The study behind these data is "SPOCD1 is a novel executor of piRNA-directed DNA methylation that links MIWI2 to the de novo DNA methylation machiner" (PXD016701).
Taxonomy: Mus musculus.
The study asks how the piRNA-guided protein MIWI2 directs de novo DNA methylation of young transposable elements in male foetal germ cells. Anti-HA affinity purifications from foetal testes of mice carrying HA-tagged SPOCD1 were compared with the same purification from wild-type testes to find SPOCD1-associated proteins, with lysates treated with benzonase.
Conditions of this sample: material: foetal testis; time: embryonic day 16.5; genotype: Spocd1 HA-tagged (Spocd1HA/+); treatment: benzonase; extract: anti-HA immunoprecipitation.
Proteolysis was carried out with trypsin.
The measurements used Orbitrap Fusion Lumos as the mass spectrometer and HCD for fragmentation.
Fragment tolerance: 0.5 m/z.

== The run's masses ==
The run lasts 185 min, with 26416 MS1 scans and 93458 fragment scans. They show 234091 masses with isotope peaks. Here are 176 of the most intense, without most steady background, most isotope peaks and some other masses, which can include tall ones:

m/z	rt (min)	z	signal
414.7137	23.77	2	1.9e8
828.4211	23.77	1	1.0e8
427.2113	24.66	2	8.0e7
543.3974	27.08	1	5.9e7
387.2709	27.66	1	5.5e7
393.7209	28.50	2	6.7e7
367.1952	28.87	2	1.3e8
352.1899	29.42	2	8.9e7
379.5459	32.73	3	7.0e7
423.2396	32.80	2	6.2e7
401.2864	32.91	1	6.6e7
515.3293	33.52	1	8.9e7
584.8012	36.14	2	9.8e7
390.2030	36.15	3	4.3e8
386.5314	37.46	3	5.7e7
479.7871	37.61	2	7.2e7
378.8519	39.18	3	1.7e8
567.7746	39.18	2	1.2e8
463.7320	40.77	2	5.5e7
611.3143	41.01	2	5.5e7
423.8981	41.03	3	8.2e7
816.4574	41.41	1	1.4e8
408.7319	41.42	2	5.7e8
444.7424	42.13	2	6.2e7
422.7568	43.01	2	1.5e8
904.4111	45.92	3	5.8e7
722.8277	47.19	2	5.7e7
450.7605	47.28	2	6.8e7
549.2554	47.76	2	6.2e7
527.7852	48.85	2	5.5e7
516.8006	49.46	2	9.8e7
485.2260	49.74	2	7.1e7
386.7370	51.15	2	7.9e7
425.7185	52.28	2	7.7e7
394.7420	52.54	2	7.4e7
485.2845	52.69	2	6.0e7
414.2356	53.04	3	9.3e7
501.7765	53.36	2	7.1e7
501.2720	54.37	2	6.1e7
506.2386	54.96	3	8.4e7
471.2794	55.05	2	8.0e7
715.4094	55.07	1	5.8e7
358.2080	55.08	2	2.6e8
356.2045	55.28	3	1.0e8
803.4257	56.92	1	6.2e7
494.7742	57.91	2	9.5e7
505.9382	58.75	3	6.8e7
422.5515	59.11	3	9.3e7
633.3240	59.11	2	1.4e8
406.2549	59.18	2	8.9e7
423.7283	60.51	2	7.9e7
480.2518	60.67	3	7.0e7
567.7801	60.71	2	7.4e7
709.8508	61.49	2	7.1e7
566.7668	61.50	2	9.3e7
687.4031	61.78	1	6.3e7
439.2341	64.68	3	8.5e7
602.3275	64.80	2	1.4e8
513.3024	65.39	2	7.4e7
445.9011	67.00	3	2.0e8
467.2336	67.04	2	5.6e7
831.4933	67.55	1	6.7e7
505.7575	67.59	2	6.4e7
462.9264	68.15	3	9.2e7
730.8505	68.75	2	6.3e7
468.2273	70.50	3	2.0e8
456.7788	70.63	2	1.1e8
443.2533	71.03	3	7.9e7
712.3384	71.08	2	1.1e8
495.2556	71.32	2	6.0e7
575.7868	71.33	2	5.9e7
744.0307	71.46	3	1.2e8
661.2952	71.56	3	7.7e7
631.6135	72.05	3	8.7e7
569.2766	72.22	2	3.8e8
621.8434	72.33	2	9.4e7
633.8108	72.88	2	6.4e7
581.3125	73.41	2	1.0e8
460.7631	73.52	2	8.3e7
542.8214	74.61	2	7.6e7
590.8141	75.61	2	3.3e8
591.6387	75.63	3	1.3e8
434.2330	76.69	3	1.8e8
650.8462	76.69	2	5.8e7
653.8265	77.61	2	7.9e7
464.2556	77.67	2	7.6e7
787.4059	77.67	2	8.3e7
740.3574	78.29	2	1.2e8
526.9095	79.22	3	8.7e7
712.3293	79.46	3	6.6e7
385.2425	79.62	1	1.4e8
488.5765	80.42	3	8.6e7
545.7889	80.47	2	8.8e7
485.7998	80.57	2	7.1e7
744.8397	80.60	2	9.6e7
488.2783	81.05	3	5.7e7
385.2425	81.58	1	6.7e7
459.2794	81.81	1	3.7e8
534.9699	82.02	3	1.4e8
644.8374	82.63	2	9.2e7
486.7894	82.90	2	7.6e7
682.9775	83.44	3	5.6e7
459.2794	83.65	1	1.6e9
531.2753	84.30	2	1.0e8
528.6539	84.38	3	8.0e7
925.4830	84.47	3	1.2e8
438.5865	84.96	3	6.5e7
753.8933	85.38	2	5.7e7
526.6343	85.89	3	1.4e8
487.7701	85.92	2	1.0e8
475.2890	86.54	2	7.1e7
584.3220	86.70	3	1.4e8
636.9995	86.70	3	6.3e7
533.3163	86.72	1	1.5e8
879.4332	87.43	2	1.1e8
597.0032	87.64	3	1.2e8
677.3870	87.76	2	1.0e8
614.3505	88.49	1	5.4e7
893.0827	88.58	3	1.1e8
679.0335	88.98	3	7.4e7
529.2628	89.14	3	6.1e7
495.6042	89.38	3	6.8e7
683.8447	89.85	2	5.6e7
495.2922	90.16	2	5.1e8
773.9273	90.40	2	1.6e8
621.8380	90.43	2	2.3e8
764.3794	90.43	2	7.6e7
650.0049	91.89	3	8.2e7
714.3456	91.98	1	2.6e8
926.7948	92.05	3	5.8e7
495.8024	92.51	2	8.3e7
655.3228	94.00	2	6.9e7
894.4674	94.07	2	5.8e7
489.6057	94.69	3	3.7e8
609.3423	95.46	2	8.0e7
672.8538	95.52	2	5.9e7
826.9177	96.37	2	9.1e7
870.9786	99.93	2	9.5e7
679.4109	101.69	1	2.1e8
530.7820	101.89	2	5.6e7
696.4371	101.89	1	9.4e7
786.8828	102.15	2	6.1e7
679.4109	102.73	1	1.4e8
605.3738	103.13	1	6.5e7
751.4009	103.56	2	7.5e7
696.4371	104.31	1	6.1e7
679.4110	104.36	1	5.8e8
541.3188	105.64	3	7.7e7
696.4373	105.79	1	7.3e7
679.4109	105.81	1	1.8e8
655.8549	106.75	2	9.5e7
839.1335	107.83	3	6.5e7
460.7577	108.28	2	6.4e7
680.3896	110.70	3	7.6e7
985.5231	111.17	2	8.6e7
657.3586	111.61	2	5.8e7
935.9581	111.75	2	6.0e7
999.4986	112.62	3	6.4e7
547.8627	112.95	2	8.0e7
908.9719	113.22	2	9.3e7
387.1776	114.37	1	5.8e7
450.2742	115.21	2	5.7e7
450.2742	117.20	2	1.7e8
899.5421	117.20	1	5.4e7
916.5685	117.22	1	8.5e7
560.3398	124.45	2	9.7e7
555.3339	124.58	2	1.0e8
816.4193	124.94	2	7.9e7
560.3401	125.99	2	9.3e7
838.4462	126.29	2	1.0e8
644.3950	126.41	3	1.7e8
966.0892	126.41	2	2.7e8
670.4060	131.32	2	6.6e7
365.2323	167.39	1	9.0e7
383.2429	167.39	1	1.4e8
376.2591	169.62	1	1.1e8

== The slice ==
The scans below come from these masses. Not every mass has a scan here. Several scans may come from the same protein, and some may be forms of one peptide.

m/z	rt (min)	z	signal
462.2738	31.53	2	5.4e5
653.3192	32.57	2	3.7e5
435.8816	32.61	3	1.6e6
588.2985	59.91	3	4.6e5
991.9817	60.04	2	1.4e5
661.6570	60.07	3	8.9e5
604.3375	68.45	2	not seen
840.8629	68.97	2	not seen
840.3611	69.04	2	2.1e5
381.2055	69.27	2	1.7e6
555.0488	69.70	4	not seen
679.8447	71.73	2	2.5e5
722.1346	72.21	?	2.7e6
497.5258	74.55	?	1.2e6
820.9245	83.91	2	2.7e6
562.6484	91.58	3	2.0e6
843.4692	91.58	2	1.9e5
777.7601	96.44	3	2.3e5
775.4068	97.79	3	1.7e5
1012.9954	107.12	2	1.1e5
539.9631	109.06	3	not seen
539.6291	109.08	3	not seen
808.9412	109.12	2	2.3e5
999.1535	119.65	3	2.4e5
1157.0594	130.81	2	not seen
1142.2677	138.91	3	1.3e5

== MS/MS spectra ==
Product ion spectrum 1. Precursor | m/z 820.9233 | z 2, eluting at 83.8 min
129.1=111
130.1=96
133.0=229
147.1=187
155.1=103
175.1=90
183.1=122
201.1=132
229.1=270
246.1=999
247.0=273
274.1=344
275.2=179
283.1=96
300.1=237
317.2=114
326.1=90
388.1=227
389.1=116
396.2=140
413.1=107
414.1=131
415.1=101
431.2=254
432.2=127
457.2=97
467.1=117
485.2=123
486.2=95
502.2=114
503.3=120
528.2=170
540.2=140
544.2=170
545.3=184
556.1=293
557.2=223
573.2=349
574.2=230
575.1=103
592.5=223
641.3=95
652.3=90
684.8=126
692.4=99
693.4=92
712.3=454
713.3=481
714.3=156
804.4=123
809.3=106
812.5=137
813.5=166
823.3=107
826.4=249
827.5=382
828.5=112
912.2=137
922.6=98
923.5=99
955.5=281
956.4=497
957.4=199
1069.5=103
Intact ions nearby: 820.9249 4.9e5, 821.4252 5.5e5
Peptide matches:
#1 C[Carbamidomethyl]LNNAIENPALNAVK (very strong, 99%)
Fragment ions:
  147.1 y1
  246.1 y2
  317.2 y3
  431.2 y4
  544.2 y5
  712.3 y7
  826.4 y8
  955.5 y9
  274.1 b2
  388.1 b3
  502.2 b4
  573.2 b5
  229.1 y2-NH3
  485.2 b4-NH3
  556.1 b5-NH3
  133.0 a1
  545.3 a5

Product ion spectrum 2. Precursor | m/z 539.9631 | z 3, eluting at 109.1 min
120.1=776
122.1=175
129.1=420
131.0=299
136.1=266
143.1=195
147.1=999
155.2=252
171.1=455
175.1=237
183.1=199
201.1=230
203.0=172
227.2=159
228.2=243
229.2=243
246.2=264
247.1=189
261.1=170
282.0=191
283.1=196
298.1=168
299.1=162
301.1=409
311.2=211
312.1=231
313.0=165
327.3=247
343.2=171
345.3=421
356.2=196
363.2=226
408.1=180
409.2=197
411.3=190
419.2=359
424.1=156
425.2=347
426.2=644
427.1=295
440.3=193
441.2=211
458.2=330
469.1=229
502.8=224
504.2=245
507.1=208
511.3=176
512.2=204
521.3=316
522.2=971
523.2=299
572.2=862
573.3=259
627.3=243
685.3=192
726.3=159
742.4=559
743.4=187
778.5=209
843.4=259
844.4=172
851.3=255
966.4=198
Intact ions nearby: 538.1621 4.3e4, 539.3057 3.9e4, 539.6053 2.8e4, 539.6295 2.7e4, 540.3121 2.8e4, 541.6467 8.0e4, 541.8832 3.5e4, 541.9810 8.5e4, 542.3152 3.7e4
Peptide matches:
#1 EAQNLAFTGLNLVAR at M+1 (very strong, 99%)
Fragment ions:
  175.1 y1
  246.2 y2
  345.3 y3
  458.2 y4
  572.2 y5
  685.3 y6
  742.4 y7
  843.4 y8
  201.1 b2
  627.3 b6
  228.2 y2-H2O
  327.3 y3-H2O
  440.3 y4-H2O
  441.2 y4-NH3
  183.1 b2-H2O
  311.2 b3-H2O
  312.1 b3-NH3
  425.2 b4-H2O
  426.2 b4-NH3
  301.1 a3
  120.1 Imm-F
  573.3 y5 iso1
  743.4 y7 iso1
  844.4 y8 iso1

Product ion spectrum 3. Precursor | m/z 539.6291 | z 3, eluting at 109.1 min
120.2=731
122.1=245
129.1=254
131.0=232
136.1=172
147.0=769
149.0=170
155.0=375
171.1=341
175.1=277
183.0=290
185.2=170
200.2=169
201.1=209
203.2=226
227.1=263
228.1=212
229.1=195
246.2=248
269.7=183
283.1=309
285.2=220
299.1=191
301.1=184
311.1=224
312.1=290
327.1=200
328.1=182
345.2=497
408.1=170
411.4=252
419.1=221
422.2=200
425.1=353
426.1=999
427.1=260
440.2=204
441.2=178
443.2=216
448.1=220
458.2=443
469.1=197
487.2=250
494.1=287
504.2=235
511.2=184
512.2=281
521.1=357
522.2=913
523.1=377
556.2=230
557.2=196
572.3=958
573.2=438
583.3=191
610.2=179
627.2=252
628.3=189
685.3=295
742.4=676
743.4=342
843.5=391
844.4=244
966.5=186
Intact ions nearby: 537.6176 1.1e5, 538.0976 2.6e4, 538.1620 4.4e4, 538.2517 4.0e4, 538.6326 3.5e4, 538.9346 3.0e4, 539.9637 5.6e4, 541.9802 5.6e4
Peptide matches:
#1 EAQNLAFTGLNLVAR (very strong, 99%)
Fragment ions:
  175.1 y1
  246.2 y2
  345.2 y3
  572.3 y5
  685.3 y6
  742.4 y7
  843.5 y8
  422.2 y8(2+)
  201.1 b2
  443.2 b4
  556.2 b5
  627.2 b6
  183.0 b2-H2O
  311.1 b3-H2O
  425.1 b4-H2O
  426.1 b4-NH3
  610.2 b6-NH3
  301.1 a3
  120.2 Imm-F
  427.1 b4-NH3 iso1
  573.2 y5 iso1
  743.4 y7 iso1
  844.4 y8 iso1

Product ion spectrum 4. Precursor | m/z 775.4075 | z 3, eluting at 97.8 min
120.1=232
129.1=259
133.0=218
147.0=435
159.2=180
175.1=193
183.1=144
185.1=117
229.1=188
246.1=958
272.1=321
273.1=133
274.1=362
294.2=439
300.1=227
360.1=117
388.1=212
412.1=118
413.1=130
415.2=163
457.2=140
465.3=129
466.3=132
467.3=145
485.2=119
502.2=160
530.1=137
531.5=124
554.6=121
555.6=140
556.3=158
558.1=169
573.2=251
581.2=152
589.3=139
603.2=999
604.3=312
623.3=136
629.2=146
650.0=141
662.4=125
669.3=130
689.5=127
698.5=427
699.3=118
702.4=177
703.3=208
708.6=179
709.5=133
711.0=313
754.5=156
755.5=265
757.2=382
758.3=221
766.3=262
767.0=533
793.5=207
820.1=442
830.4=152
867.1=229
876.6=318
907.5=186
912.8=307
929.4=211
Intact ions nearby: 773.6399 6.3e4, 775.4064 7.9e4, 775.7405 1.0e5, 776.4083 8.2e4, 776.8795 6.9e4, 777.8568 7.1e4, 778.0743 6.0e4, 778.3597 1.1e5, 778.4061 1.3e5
Compared with scan 1, this peptide measures about 683.37 Da heavier. Shared peaks include scan 1's b2, b3, b4, b5 and y1.
Peptide matches:
#1 C[Carbamidomethyl]LNNAIENPALNAVKVPPDFK (very strong, 99%)
Fragment ions:
  147.0 y1
  294.2 y2
  603.2 y5
  702.4 y6
  830.4 y7
  558.1 y10(2+)
  650.0 y12(2+)
  755.5 y14(2+)
  820.1 y15(2+)
  876.6 y16(2+)
  274.1 b2
  388.1 b3
  502.2 b4
  573.2 b5
  129.1 y1-H2O
  133.0 a1
  246.1 a2
  360.1 a3
  465.3 y8(2+) or b8(2+)
  698.5 y13(2+) or b13(2+)
  929.4 y8 or b8
  120.1 Imm-F
  604.3 y5 iso1

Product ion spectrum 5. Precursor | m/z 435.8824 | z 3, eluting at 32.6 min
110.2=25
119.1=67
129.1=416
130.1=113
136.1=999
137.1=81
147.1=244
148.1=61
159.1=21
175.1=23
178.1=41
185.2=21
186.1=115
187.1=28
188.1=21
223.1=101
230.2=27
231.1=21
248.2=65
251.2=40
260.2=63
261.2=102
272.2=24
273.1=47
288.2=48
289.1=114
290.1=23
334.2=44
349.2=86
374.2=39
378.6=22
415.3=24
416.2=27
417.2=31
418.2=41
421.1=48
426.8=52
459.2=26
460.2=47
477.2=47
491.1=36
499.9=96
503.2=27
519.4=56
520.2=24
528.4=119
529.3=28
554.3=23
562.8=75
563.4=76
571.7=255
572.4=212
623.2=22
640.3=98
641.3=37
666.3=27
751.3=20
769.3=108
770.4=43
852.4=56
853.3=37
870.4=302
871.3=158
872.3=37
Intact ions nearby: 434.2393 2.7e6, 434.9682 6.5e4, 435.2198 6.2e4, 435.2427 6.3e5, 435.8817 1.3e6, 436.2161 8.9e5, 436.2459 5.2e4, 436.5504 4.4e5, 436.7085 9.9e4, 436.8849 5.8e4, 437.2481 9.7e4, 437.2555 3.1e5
Peptide matches:
#1 YSGKTEYQTTK (very strong, 99%)
Fragment ions:
  147.1 y1
  248.2 y2
  349.2 y3
  477.2 y4
  640.3 y5
  769.3 y6
  870.4 y7
  499.9 y8(2+)
  528.4 y9(2+)
  251.2 b2
  666.3 b6
  415.3 b7(2+)
  129.1 y1-H2O
  459.2 y4-H2O
  460.2 y4-NH3
  852.4 y7-H2O
  418.2 b4-H2O
  223.1 a2
  136.1 Imm-Y
  641.3 y5 iso1
  770.4 y6 iso1
  871.3 y7 iso1

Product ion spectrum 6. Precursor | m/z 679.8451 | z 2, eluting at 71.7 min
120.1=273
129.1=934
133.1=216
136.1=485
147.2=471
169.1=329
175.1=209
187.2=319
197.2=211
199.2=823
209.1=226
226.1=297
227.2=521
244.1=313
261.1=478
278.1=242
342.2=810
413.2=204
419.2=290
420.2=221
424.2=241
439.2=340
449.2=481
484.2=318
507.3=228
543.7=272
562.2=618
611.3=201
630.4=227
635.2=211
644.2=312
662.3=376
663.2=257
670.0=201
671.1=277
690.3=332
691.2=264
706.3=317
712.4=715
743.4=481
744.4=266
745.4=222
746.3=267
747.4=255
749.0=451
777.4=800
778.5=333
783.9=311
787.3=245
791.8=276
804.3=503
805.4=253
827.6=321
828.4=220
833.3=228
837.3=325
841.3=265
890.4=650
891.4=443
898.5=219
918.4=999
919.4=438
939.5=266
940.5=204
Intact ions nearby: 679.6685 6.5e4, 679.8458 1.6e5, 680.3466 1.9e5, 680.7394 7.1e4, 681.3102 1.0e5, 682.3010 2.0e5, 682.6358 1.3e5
Peptide matches:
#1 LLDVNNQLNC[Carbamidomethyl]R (very strong, 99%)
Fragment ions:
  175.1 y1
  449.2 y3
  562.2 y4
  690.3 y5
  804.3 y6
  918.4 y7
  227.2 b2
  342.2 b3
  787.3 y6-NH3
  209.1 b2-H2O
  199.2 a2
  413.2 a4
  671.1 precursor-H2O(2+)
  805.4 y6 iso1
  919.4 y7 iso1

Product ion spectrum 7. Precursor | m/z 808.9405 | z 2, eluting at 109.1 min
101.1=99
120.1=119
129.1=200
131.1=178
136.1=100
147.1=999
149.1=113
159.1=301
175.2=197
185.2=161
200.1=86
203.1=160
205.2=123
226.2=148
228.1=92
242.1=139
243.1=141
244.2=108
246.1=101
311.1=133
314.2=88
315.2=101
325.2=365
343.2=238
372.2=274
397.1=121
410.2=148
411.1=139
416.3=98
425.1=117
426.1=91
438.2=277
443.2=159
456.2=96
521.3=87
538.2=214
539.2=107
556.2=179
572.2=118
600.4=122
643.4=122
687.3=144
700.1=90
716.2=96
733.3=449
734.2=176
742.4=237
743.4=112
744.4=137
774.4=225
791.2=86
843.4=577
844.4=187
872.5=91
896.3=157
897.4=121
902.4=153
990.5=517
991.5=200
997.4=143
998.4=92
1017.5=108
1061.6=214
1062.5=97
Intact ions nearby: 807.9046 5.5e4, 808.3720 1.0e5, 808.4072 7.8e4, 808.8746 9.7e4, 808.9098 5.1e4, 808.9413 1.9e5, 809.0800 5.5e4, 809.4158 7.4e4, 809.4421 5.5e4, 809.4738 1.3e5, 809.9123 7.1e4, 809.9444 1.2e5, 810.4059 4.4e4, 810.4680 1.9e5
Same neutral mass as scan 3, in a different charge state and at about the same time. The peaks in common include that scan's b4, b5, y1, y2, y5, y7 and y8.
Peptide matches:
#1 EAQNLAFTGLNLVAR (very strong, 99%)
Fragment ions:
  175.2 y1
  246.1 y2
  572.2 y5
  742.4 y7
  843.4 y8
  990.5 y9
  1061.6 y10
  744.4 y14(2+)
  443.2 b4
  556.2 b5
  774.4 b7
  228.1 y2-H2O
  311.1 b3-H2O
  425.1 b4-H2O
  538.2 b5-H2O
  120.1 Imm-F
  743.4 y7 iso1
  844.4 y8 iso1
  991.5 y9 iso1
  1062.5 y10 iso1

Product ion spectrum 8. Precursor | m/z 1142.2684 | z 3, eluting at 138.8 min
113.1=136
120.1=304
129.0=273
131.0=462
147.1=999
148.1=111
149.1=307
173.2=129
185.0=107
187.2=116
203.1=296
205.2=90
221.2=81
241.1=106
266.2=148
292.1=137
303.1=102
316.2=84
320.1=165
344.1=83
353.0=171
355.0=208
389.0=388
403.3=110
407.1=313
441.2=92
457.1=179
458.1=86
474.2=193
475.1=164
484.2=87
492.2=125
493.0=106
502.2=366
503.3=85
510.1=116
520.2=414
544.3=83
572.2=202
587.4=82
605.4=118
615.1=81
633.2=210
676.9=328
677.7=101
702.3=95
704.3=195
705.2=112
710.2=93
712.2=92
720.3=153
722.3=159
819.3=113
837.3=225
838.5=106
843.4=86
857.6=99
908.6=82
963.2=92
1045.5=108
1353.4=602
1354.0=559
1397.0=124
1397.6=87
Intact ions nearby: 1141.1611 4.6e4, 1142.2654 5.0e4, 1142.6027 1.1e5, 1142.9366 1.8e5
Peptide matches:
#1 DGFSLISPPAPFLVDAVTSSAPPLPEDSTLKQK (strong, 90%)
Fragment ions:
  147.1 y1
  403.3 y3
  704.3 y6
  819.3 y7
  1045.5 y9
  676.9 y12(2+)
  1353.4 y26(2+)
  1397.0 y27(2+)
  320.1 b3
  407.1 b4
  520.2 b5
  633.2 b6
  720.3 b7
  129.0 y1-H2O
  389.0 b4-H2O
  502.2 b5-H2O
  702.3 b7-H2O
  292.1 a3
  120.1 Imm-F
  503.3 b5-H2O iso1
  705.2 y6 iso1

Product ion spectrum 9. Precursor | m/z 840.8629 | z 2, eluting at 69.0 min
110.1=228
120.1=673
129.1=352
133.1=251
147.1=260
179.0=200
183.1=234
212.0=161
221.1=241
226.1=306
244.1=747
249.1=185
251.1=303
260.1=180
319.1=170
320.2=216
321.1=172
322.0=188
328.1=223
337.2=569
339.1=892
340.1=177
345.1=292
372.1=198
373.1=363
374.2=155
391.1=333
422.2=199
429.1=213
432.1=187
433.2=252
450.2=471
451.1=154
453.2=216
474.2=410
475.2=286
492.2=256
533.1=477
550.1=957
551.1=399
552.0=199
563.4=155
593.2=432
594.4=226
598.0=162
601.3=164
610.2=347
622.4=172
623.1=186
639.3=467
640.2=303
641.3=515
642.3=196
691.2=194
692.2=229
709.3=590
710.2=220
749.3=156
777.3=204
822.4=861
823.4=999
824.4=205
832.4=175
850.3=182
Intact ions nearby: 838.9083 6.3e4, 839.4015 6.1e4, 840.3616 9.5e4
Peptide matches:
#1 ENFTPLKEGNPNC[Carbamidomethyl]C[Carbamidomethyl] at M+1 (very strong, 99%)
Fragment ions:
  179.0 y1
  339.1 y2
  453.2 y3
  550.1 y4
  850.3 y7
  244.1 b2
  391.1 b3
  492.2 b4
  226.1 b2-H2O
  373.1 b3-H2O
  474.2 b4-H2O
  120.1 Imm-F
  551.1 y4 iso1

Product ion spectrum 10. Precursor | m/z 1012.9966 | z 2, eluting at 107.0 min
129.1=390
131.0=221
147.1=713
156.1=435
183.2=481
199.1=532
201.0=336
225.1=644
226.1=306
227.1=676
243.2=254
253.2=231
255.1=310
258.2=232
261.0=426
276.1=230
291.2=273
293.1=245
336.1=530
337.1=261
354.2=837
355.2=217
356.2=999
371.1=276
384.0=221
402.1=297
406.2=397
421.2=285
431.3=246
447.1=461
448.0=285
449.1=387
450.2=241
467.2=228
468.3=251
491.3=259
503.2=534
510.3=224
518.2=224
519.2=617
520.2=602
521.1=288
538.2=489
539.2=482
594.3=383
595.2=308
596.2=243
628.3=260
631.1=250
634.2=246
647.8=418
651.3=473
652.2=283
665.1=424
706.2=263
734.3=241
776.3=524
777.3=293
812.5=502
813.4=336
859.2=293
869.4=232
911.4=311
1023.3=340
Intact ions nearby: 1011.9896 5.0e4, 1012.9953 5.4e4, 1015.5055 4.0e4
Peptide matches:
#1 LLEYIQEISC[Carbamidomethyl]ASDQVEK (very strong, 99%)
Fragment ions:
  147.1 y1
  276.1 y2
  503.2 y4
  776.3 y7
  1023.3 y9
  227.1 b2
  356.2 b3
  519.2 b4
  129.1 y1-H2O
  199.1 a2
  491.3 a4
  777.3 y7 iso1

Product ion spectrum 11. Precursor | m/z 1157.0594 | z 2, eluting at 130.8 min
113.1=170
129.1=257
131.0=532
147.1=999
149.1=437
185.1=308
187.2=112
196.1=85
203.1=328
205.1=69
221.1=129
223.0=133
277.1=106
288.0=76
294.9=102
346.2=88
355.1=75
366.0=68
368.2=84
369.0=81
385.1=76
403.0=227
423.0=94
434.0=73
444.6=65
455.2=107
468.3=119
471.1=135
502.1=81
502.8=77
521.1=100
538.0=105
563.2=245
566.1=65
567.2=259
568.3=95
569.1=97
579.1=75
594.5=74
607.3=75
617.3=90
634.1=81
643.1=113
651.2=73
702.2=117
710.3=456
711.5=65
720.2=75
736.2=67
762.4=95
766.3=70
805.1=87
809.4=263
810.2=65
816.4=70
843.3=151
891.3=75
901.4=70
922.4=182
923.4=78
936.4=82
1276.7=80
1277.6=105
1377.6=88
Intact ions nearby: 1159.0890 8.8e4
Peptide matches:
#1 DGN[Deamidated]DYSLGLTPTGVLVFEGETK (strong, 95%)
Fragment ions:
  147.1 y1
  563.2 y5
  710.3 y6
  809.4 y7
  922.4 y8
  1276.7 y12
  1377.6 y13
  288.0 b3
  403.0 b4
  566.1 b5
  766.3 b7
  936.4 b9
  129.1 y1-H2O
  385.1 b4-H2O
  711.5 y6 iso1
  810.2 y7 iso1
  923.4 y8 iso1

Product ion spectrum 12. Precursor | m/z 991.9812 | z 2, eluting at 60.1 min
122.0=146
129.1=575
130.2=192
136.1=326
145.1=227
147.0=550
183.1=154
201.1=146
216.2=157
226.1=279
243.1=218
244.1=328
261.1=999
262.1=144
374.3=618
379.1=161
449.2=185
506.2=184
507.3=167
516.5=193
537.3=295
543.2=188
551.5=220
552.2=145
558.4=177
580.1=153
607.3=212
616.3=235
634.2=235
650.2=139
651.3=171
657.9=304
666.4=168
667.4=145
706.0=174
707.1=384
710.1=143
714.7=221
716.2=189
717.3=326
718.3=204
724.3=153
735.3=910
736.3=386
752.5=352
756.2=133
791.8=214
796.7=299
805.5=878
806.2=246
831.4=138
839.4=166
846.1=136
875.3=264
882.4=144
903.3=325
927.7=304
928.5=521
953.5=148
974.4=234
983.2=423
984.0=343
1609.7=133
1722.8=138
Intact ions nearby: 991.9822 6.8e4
Peptide matches:
#1 EYRGQTPAQAETNYLNK (very strong, 99%)
Fragment ions:
  147.0 y1
  261.1 y2
  374.3 y3
  537.3 y4
  651.3 y5
  752.5 y6
  846.1 y15(2+)
  927.7 y16(2+)
  449.2 b3
  506.2 b4
  634.2 b5
  735.3 b6
  903.3 b8
  1609.7 b14
  805.5 b14(2+)
  1722.8 b15
  129.1 y1-H2O
  243.1 y2-H2O
  244.1 y2-NH3
  717.3 b6-H2O
  616.3 b5-H2O or b11(2+)
  983.2 precursor-H2O(2+)
  136.1 Imm-Y
  736.3 b6 iso1

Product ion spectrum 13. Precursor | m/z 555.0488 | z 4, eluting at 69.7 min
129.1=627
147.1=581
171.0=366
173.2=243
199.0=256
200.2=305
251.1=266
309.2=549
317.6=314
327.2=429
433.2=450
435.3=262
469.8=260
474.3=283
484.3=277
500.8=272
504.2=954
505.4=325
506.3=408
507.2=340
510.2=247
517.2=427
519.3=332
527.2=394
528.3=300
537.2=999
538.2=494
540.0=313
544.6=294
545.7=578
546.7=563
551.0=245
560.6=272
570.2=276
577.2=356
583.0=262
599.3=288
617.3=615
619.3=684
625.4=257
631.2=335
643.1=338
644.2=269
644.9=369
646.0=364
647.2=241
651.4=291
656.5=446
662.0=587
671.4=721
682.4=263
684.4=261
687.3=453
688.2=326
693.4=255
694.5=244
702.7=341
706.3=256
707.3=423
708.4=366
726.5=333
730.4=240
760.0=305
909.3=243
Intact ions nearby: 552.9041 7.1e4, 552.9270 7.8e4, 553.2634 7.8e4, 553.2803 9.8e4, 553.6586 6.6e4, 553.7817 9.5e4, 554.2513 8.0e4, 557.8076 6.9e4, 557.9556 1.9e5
Peptide matches:
#1 ESQQNLNIDKDTTLLASAKK (very strong, 99%)
Fragment ions:
  147.1 y1
  433.2 y4
  504.2 y5
  617.3 y6
  730.4 y7
  702.7 y13(2+)
  544.6 y15(3+)
  129.1 y1-H2O
  599.3 y6-H2O
  199.0 b2-H2O
  570.2 b5-NH3
  682.4 b6-H2O
  909.3 b8-H2O
  505.4 y5 iso1

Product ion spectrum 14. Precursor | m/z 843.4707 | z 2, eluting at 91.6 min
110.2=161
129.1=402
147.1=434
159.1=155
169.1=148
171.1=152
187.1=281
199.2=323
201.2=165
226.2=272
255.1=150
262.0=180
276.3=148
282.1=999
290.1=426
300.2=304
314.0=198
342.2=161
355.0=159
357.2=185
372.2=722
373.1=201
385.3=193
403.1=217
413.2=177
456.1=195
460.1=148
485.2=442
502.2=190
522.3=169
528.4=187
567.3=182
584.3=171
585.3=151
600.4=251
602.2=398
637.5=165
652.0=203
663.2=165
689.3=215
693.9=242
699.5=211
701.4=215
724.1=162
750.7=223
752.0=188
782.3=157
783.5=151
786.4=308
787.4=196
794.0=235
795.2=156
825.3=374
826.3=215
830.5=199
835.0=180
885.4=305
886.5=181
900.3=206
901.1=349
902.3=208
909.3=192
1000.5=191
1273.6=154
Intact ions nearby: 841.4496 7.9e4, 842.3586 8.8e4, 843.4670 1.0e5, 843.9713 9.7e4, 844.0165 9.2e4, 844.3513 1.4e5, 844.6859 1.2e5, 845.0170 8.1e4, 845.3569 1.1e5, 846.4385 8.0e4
Peptide matches:
#1 VSLLDGTDVSVDLPKK (very strong, 99%)
Fragment ions:
  147.1 y1
  372.2 y3
  485.2 y4
  600.4 y5
  699.5 y6
  786.4 y7
  885.4 y8
  1000.5 y9
  1273.6 y12
  637.5 y12(2+)
  693.9 y13(2+)
  750.7 y14(2+)
  794.0 y15(2+)
  187.1 b2
  300.2 b3
  413.2 b4
  528.4 b5
  585.3 b6
  129.1 y1-H2O
  169.1 b2-H2O
  282.1 b3-H2O
  567.3 b6-H2O
  159.1 a2
  385.3 a4
  373.1 y3 iso1
  787.4 y7 iso1
  886.5 y8 iso1

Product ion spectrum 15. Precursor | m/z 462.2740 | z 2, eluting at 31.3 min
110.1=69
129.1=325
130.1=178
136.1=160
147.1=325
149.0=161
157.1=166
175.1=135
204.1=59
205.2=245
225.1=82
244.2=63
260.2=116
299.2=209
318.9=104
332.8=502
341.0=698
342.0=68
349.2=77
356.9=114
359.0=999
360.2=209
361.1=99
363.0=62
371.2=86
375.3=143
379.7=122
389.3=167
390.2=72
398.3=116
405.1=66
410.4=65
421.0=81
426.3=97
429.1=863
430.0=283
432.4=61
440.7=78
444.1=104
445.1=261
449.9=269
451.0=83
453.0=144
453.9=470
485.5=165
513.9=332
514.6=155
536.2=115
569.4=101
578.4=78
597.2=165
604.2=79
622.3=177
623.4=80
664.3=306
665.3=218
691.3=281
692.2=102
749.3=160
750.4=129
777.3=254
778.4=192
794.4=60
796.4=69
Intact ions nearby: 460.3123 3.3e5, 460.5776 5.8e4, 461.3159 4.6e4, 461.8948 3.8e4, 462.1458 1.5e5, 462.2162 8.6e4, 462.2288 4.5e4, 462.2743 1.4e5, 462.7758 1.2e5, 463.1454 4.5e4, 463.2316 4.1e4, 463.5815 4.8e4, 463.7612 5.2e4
Peptide matches:
#1 KIM[Oxidation]QFIK (weak, 50%)
#2 KMEFKIK (very weak, 10%)
#3 something else (weak, 40%)
Fragment ions under the best match:
  147.1 y1
  260.2 y2
  398.3 y6(2+)
  664.3 b5
  332.8 b5(2+)
  777.3 b6
  129.1 y1-H2O
  225.1 b2-NH3
  371.2 b3-H2O

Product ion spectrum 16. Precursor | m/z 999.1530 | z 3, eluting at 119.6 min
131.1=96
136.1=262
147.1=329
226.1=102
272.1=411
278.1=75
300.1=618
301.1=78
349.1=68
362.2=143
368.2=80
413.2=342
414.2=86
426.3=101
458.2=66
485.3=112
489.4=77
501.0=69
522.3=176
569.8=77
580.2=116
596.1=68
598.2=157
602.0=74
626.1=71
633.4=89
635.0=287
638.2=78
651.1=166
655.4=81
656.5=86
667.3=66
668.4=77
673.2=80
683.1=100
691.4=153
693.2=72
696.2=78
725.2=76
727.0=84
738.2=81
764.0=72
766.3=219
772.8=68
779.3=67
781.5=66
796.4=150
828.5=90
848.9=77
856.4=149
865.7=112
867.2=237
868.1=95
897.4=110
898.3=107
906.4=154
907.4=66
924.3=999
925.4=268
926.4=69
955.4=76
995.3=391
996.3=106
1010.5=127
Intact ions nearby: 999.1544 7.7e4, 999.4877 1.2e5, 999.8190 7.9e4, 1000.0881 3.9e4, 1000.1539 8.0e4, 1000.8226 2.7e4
Peptide matches:
#1 WIIPQSATISNGLAGYGASLAGTDEC[Carbamidomethyl]SQK (very strong, 99%)
Fragment ions:
  147.1 y1
  362.2 y3
  522.3 y4
  651.1 y5
  766.3 y6
  867.2 y7
  924.3 y8
  995.3 y9
  598.2 y11(2+)
  772.8 y15(2+)
  300.1 b2
  413.2 b3
  725.2 b6
  796.4 b7
  897.4 b8
  1010.5 b9
  635.0 b12(2+)
  727.0 b14(2+)
  865.7 b17(2+)
  779.3 b7-NH3
  272.1 a2
  136.1 Imm-Y
  414.2 b3 iso1
  868.1 y7 iso1
  925.4 y8 iso1
  996.3 y9 iso1

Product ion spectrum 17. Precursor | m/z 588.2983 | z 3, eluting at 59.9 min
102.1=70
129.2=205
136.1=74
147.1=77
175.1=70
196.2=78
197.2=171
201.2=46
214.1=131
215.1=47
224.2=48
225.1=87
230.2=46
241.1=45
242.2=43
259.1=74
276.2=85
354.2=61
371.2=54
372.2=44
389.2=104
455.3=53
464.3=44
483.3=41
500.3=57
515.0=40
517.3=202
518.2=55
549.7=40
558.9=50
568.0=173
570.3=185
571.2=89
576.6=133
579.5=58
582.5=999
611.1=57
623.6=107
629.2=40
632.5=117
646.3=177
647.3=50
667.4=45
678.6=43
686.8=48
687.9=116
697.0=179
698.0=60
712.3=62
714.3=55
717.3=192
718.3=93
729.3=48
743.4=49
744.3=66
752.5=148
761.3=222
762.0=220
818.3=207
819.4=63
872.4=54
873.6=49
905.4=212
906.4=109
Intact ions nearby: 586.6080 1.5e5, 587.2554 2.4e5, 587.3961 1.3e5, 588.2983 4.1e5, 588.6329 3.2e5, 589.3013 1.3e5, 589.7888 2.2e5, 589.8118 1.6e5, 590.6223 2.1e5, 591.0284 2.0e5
Peptide matches:
#1 QLEEETKSTAEQLTR (very strong, 99%)
Fragment ions:
  175.1 y1
  276.2 y2
  389.2 y3
  517.3 y4
  646.3 y5
  717.3 y6
  818.3 y7
  905.4 y8
  568.0 y10(2+)
  632.5 y11(2+)
  697.0 y12(2+)
  761.3 y13(2+)
  629.2 b5
  744.3 b13(2+)
  752.5 y13-H2O(2+)
  224.2 b2-H2O
  225.1 b2-NH3
  354.2 b3-NH3
  483.3 b4-NH3
  712.3 b6-H2O
  214.1 a2
  687.9 b12(2+) or y12-H2O(2+)
  582.5 precursor-H2O(3+)
  518.2 y4 iso1
  647.3 y5 iso1
  718.3 y6 iso1
  819.4 y7 iso1
  906.4 y8 iso1

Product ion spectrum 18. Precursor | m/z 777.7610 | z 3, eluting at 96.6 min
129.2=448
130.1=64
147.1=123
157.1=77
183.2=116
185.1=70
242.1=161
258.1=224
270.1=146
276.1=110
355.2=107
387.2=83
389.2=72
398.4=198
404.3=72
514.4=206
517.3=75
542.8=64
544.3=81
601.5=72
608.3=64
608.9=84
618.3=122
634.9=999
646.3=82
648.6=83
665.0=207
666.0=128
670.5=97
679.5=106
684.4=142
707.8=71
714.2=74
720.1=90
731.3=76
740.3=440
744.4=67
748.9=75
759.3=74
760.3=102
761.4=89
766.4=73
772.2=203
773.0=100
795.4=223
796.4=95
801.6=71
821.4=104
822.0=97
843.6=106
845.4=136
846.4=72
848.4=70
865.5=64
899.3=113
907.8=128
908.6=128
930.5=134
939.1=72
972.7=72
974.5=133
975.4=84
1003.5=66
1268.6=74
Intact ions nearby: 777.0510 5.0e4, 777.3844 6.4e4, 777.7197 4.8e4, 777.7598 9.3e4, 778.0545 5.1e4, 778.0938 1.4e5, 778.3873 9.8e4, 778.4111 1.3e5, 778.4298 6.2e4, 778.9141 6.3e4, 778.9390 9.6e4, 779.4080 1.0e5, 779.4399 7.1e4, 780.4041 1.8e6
Peptide matches:
#1 SSTLKEIEDLKLENLTLQEK (very strong, 99%)
Fragment ions:
  147.1 y1
  404.3 y3
  618.3 y5
  731.3 y6
  845.4 y7
  974.5 y8
  544.3 y9(2+)
  608.3 y10(2+)
  665.0 y11(2+)
  843.6 y14(2+)
  648.6 y16(3+)
  720.1 y18(3+)
  748.9 y19(3+)
  389.2 b4
  646.3 b6
  759.3 b7
  1003.5 b9
  679.5 b12(2+)
  129.2 y1-H2O
  387.2 y3-NH3
  157.1 b2-H2O
  670.5 b12-H2O(2+)
  848.4 b15-H2O(2+)
  258.1 y2-H2O or b3-H2O
  276.1 y2 or b3
  907.8 y15(2+) or b16(2+)
  846.4 y7 iso1
  975.4 y8 iso1

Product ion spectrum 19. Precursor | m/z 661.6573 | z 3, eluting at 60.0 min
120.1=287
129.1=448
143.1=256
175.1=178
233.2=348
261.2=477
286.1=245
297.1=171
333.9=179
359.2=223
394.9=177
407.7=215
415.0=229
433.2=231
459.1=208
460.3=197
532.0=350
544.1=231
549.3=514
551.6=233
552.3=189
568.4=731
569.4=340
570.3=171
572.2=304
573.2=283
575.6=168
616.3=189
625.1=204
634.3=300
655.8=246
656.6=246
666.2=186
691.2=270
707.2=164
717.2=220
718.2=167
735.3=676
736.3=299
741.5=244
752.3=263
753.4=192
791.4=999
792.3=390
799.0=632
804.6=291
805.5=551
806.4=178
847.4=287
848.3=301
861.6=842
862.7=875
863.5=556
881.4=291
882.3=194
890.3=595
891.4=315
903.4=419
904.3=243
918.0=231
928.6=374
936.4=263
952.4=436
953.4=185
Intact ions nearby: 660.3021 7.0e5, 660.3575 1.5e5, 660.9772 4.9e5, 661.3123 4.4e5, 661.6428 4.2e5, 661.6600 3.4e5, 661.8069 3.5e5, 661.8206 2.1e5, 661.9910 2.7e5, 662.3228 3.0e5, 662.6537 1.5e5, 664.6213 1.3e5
The same neutral mass as scan 12, in a different charge state and at about the same time. Recurring here: scan 12's b5, b6, b8, b14(2+), y2 and y6.
Peptide matches:
#1 EYRGQTPAQAETNYLNK (very strong, 99%)
Fragment ions:
  261.2 y2
  752.3 y6
  881.4 y7
  952.4 y8
  625.1 y11(2+)
  634.3 b5
  735.3 b6
  903.4 b8
  551.6 b10(2+)
  805.5 b14(2+)
  129.1 y1-H2O
  717.2 b6-H2O
  655.8 precursor-H2O(3+)
  736.3 b6 iso1
  882.3 y7 iso1
  904.3 b8 iso1
  953.4 y8 iso1

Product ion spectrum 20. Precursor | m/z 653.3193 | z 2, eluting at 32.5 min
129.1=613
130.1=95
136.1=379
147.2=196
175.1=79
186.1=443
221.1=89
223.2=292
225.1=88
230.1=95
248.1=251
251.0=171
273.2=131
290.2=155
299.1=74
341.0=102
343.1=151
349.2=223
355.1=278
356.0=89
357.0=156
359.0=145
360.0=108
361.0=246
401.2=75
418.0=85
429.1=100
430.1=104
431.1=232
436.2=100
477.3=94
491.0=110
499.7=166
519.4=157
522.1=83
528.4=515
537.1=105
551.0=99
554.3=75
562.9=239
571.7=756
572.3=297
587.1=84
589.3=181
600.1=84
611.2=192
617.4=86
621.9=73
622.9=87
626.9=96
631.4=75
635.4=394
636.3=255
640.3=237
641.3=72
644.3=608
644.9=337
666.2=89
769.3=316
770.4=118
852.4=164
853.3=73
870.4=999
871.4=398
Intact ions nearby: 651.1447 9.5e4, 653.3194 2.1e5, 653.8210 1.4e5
The same neutral mass as scan 5, at another charge and at about the same time. The peaks in common include that scan's y2, y3, y4, y5, y6, y7, y8(2+) and y9(2+).
Peptide matches:
#1 YSGKTEYQTTK (very strong, 99%)
Fragment ions:
  147.2 y1
  248.1 y2
  349.2 y3
  477.3 y4
  640.3 y5
  769.3 y6
  870.4 y7
  499.7 y8(2+)
  528.4 y9(2+)
  571.7 y10(2+)
  251.0 b2
  436.2 b4
  666.2 b6
  129.1 y1-H2O
  230.1 y2-H2O
  852.4 y7-H2O
  644.3 precursor-H2O(2+)
  641.3 y5 iso1
  770.4 y6 iso1
  871.4 y7 iso1

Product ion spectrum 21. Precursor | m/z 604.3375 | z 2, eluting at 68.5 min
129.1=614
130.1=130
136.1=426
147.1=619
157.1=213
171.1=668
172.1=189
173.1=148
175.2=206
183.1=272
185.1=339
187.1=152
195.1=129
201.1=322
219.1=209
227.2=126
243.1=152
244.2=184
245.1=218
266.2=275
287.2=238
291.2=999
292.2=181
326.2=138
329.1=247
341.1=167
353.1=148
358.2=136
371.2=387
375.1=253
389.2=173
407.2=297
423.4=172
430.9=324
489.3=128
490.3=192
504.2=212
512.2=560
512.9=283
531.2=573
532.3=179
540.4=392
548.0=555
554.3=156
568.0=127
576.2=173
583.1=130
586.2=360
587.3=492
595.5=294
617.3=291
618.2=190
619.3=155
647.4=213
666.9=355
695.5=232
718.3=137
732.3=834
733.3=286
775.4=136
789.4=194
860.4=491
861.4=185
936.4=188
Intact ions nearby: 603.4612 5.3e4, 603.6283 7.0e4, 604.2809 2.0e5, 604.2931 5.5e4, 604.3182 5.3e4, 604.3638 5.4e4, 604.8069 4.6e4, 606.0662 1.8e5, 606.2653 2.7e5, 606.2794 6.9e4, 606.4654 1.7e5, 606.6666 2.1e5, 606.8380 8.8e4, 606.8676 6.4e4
Peptide matches:
#1 LAYKDLEISR (very strong, 99%)
Fragment ions:
  175.2 y1
  375.1 y3
  504.2 y4
  617.3 y5
  732.3 y6
  860.4 y7
  430.9 y7(2+)
  512.2 y8(2+)
  548.0 y9(2+)
  185.1 b2
  244.2 y2-H2O
  245.1 y2-NH3
  157.1 a2 or y1-H2O
  595.5 precursor-H2O(2+)
  136.1 Imm-Y
  733.3 y6 iso1
  861.4 y7 iso1

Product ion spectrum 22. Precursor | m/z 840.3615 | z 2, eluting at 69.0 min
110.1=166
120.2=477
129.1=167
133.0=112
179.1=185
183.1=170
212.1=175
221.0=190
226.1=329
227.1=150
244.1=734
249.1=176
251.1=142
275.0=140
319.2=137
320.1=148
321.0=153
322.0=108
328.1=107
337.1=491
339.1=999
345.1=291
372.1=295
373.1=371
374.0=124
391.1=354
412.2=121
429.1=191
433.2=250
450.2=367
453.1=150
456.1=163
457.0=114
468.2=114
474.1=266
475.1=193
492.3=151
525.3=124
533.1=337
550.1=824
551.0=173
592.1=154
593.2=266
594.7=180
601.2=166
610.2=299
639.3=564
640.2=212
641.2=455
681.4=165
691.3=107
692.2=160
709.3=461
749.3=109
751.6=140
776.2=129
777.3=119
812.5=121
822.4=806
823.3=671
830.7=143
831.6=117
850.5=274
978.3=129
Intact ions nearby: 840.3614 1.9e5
Peptide matches:
#1 ENFTPLKEGNPNC[Carbamidomethyl]C[Carbamidomethyl] (very strong, 99%)
Fragment ions:
  179.1 y1
  339.1 y2
  453.1 y3
  550.1 y4
  978.3 y8
  244.1 b2
  391.1 b3
  321.0 y2-H2O
  533.1 y4-NH3
  226.1 b2-H2O
  373.1 b3-H2O
  474.1 b4-H2O
  812.5 b7-H2O
  120.2 Imm-F
  551.0 y4 iso1

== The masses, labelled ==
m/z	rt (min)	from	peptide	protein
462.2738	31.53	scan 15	KIM[Oxidation]QFIK (uncertain)	-
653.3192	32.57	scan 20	YSGKTEYQTTK	Epb41l5
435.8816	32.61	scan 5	YSGKTEYQTTK	Epb41l5
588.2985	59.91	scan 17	QLEEETKSTAEQLTR	Hmmr
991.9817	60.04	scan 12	EYRGQTPAQAETNYLNK	Epb41l5
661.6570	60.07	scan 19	EYRGQTPAQAETNYLNK	Epb41l5
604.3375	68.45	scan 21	LAYKDLEISR	Arfgap3
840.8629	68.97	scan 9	ENFTPLKEGNPNC[Carbamidomethyl]C[Carbamidomethyl] at M+1	Hmmr
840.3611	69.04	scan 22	ENFTPLKEGNPNC[Carbamidomethyl]C[Carbamidomethyl]	Hmmr
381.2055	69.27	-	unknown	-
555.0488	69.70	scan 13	ESQQNLNIDKDTTLLASAKK	Hmmr
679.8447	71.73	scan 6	LLDVNNQLNC[Carbamidomethyl]R	Brdt
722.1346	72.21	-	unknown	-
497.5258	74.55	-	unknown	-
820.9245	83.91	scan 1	C[Carbamidomethyl]LNNAIENPALNAVK	Epb41l5
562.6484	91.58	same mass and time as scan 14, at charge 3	VSLLDGTDVSVDLPKK	Epb41l5
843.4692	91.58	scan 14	VSLLDGTDVSVDLPKK	Epb41l5
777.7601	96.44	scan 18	SSTLKEIEDLKLENLTLQEK	Hmmr
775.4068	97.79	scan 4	C[Carbamidomethyl]LNNAIENPALNAVKVPPDFK	Epb41l5
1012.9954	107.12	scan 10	LLEYIQEISC[Carbamidomethyl]ASDQVEK	Hmmr
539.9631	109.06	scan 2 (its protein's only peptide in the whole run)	EAQNLAFTGLNLVAR at M+1	Atrip (rests on one peptide)
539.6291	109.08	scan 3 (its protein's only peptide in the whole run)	EAQNLAFTGLNLVAR	Atrip (rests on one peptide)
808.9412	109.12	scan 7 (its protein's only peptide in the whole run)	EAQNLAFTGLNLVAR	Atrip (rests on one peptide)
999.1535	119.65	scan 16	WIIPQSATISNGLAGYGASLAGTDEC[Carbamidomethyl]SQK	Epb41l5
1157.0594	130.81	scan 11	DGN[Deamidated]DYSLGLTPTGVLVFEGETK	Epb41l5
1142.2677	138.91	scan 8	DGFSLISPPAPFLVDAVTSSAPPLPEDSTLKQK	Epb41l5

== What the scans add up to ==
- Scans 1, 4, 5, 8, 11, 12, 14, 16, 19 and 20: 8 peptides of Band 4.1-like protein 5 (Epb41l5, Q8BGS1). These scans cover residues 47-62, 207-223, 241-262, 347-357, 542-562 and 663-724 of its 731 residues.
- Scans 9, 10, 13, 17, 18 and 22: 5 peptides of Hyaluronan mediated motility receptor (Hmmr, Q00547). These scans cover residues 49-68, 234-250, 401-415, 548-567 and 781-794 of its 794 residues.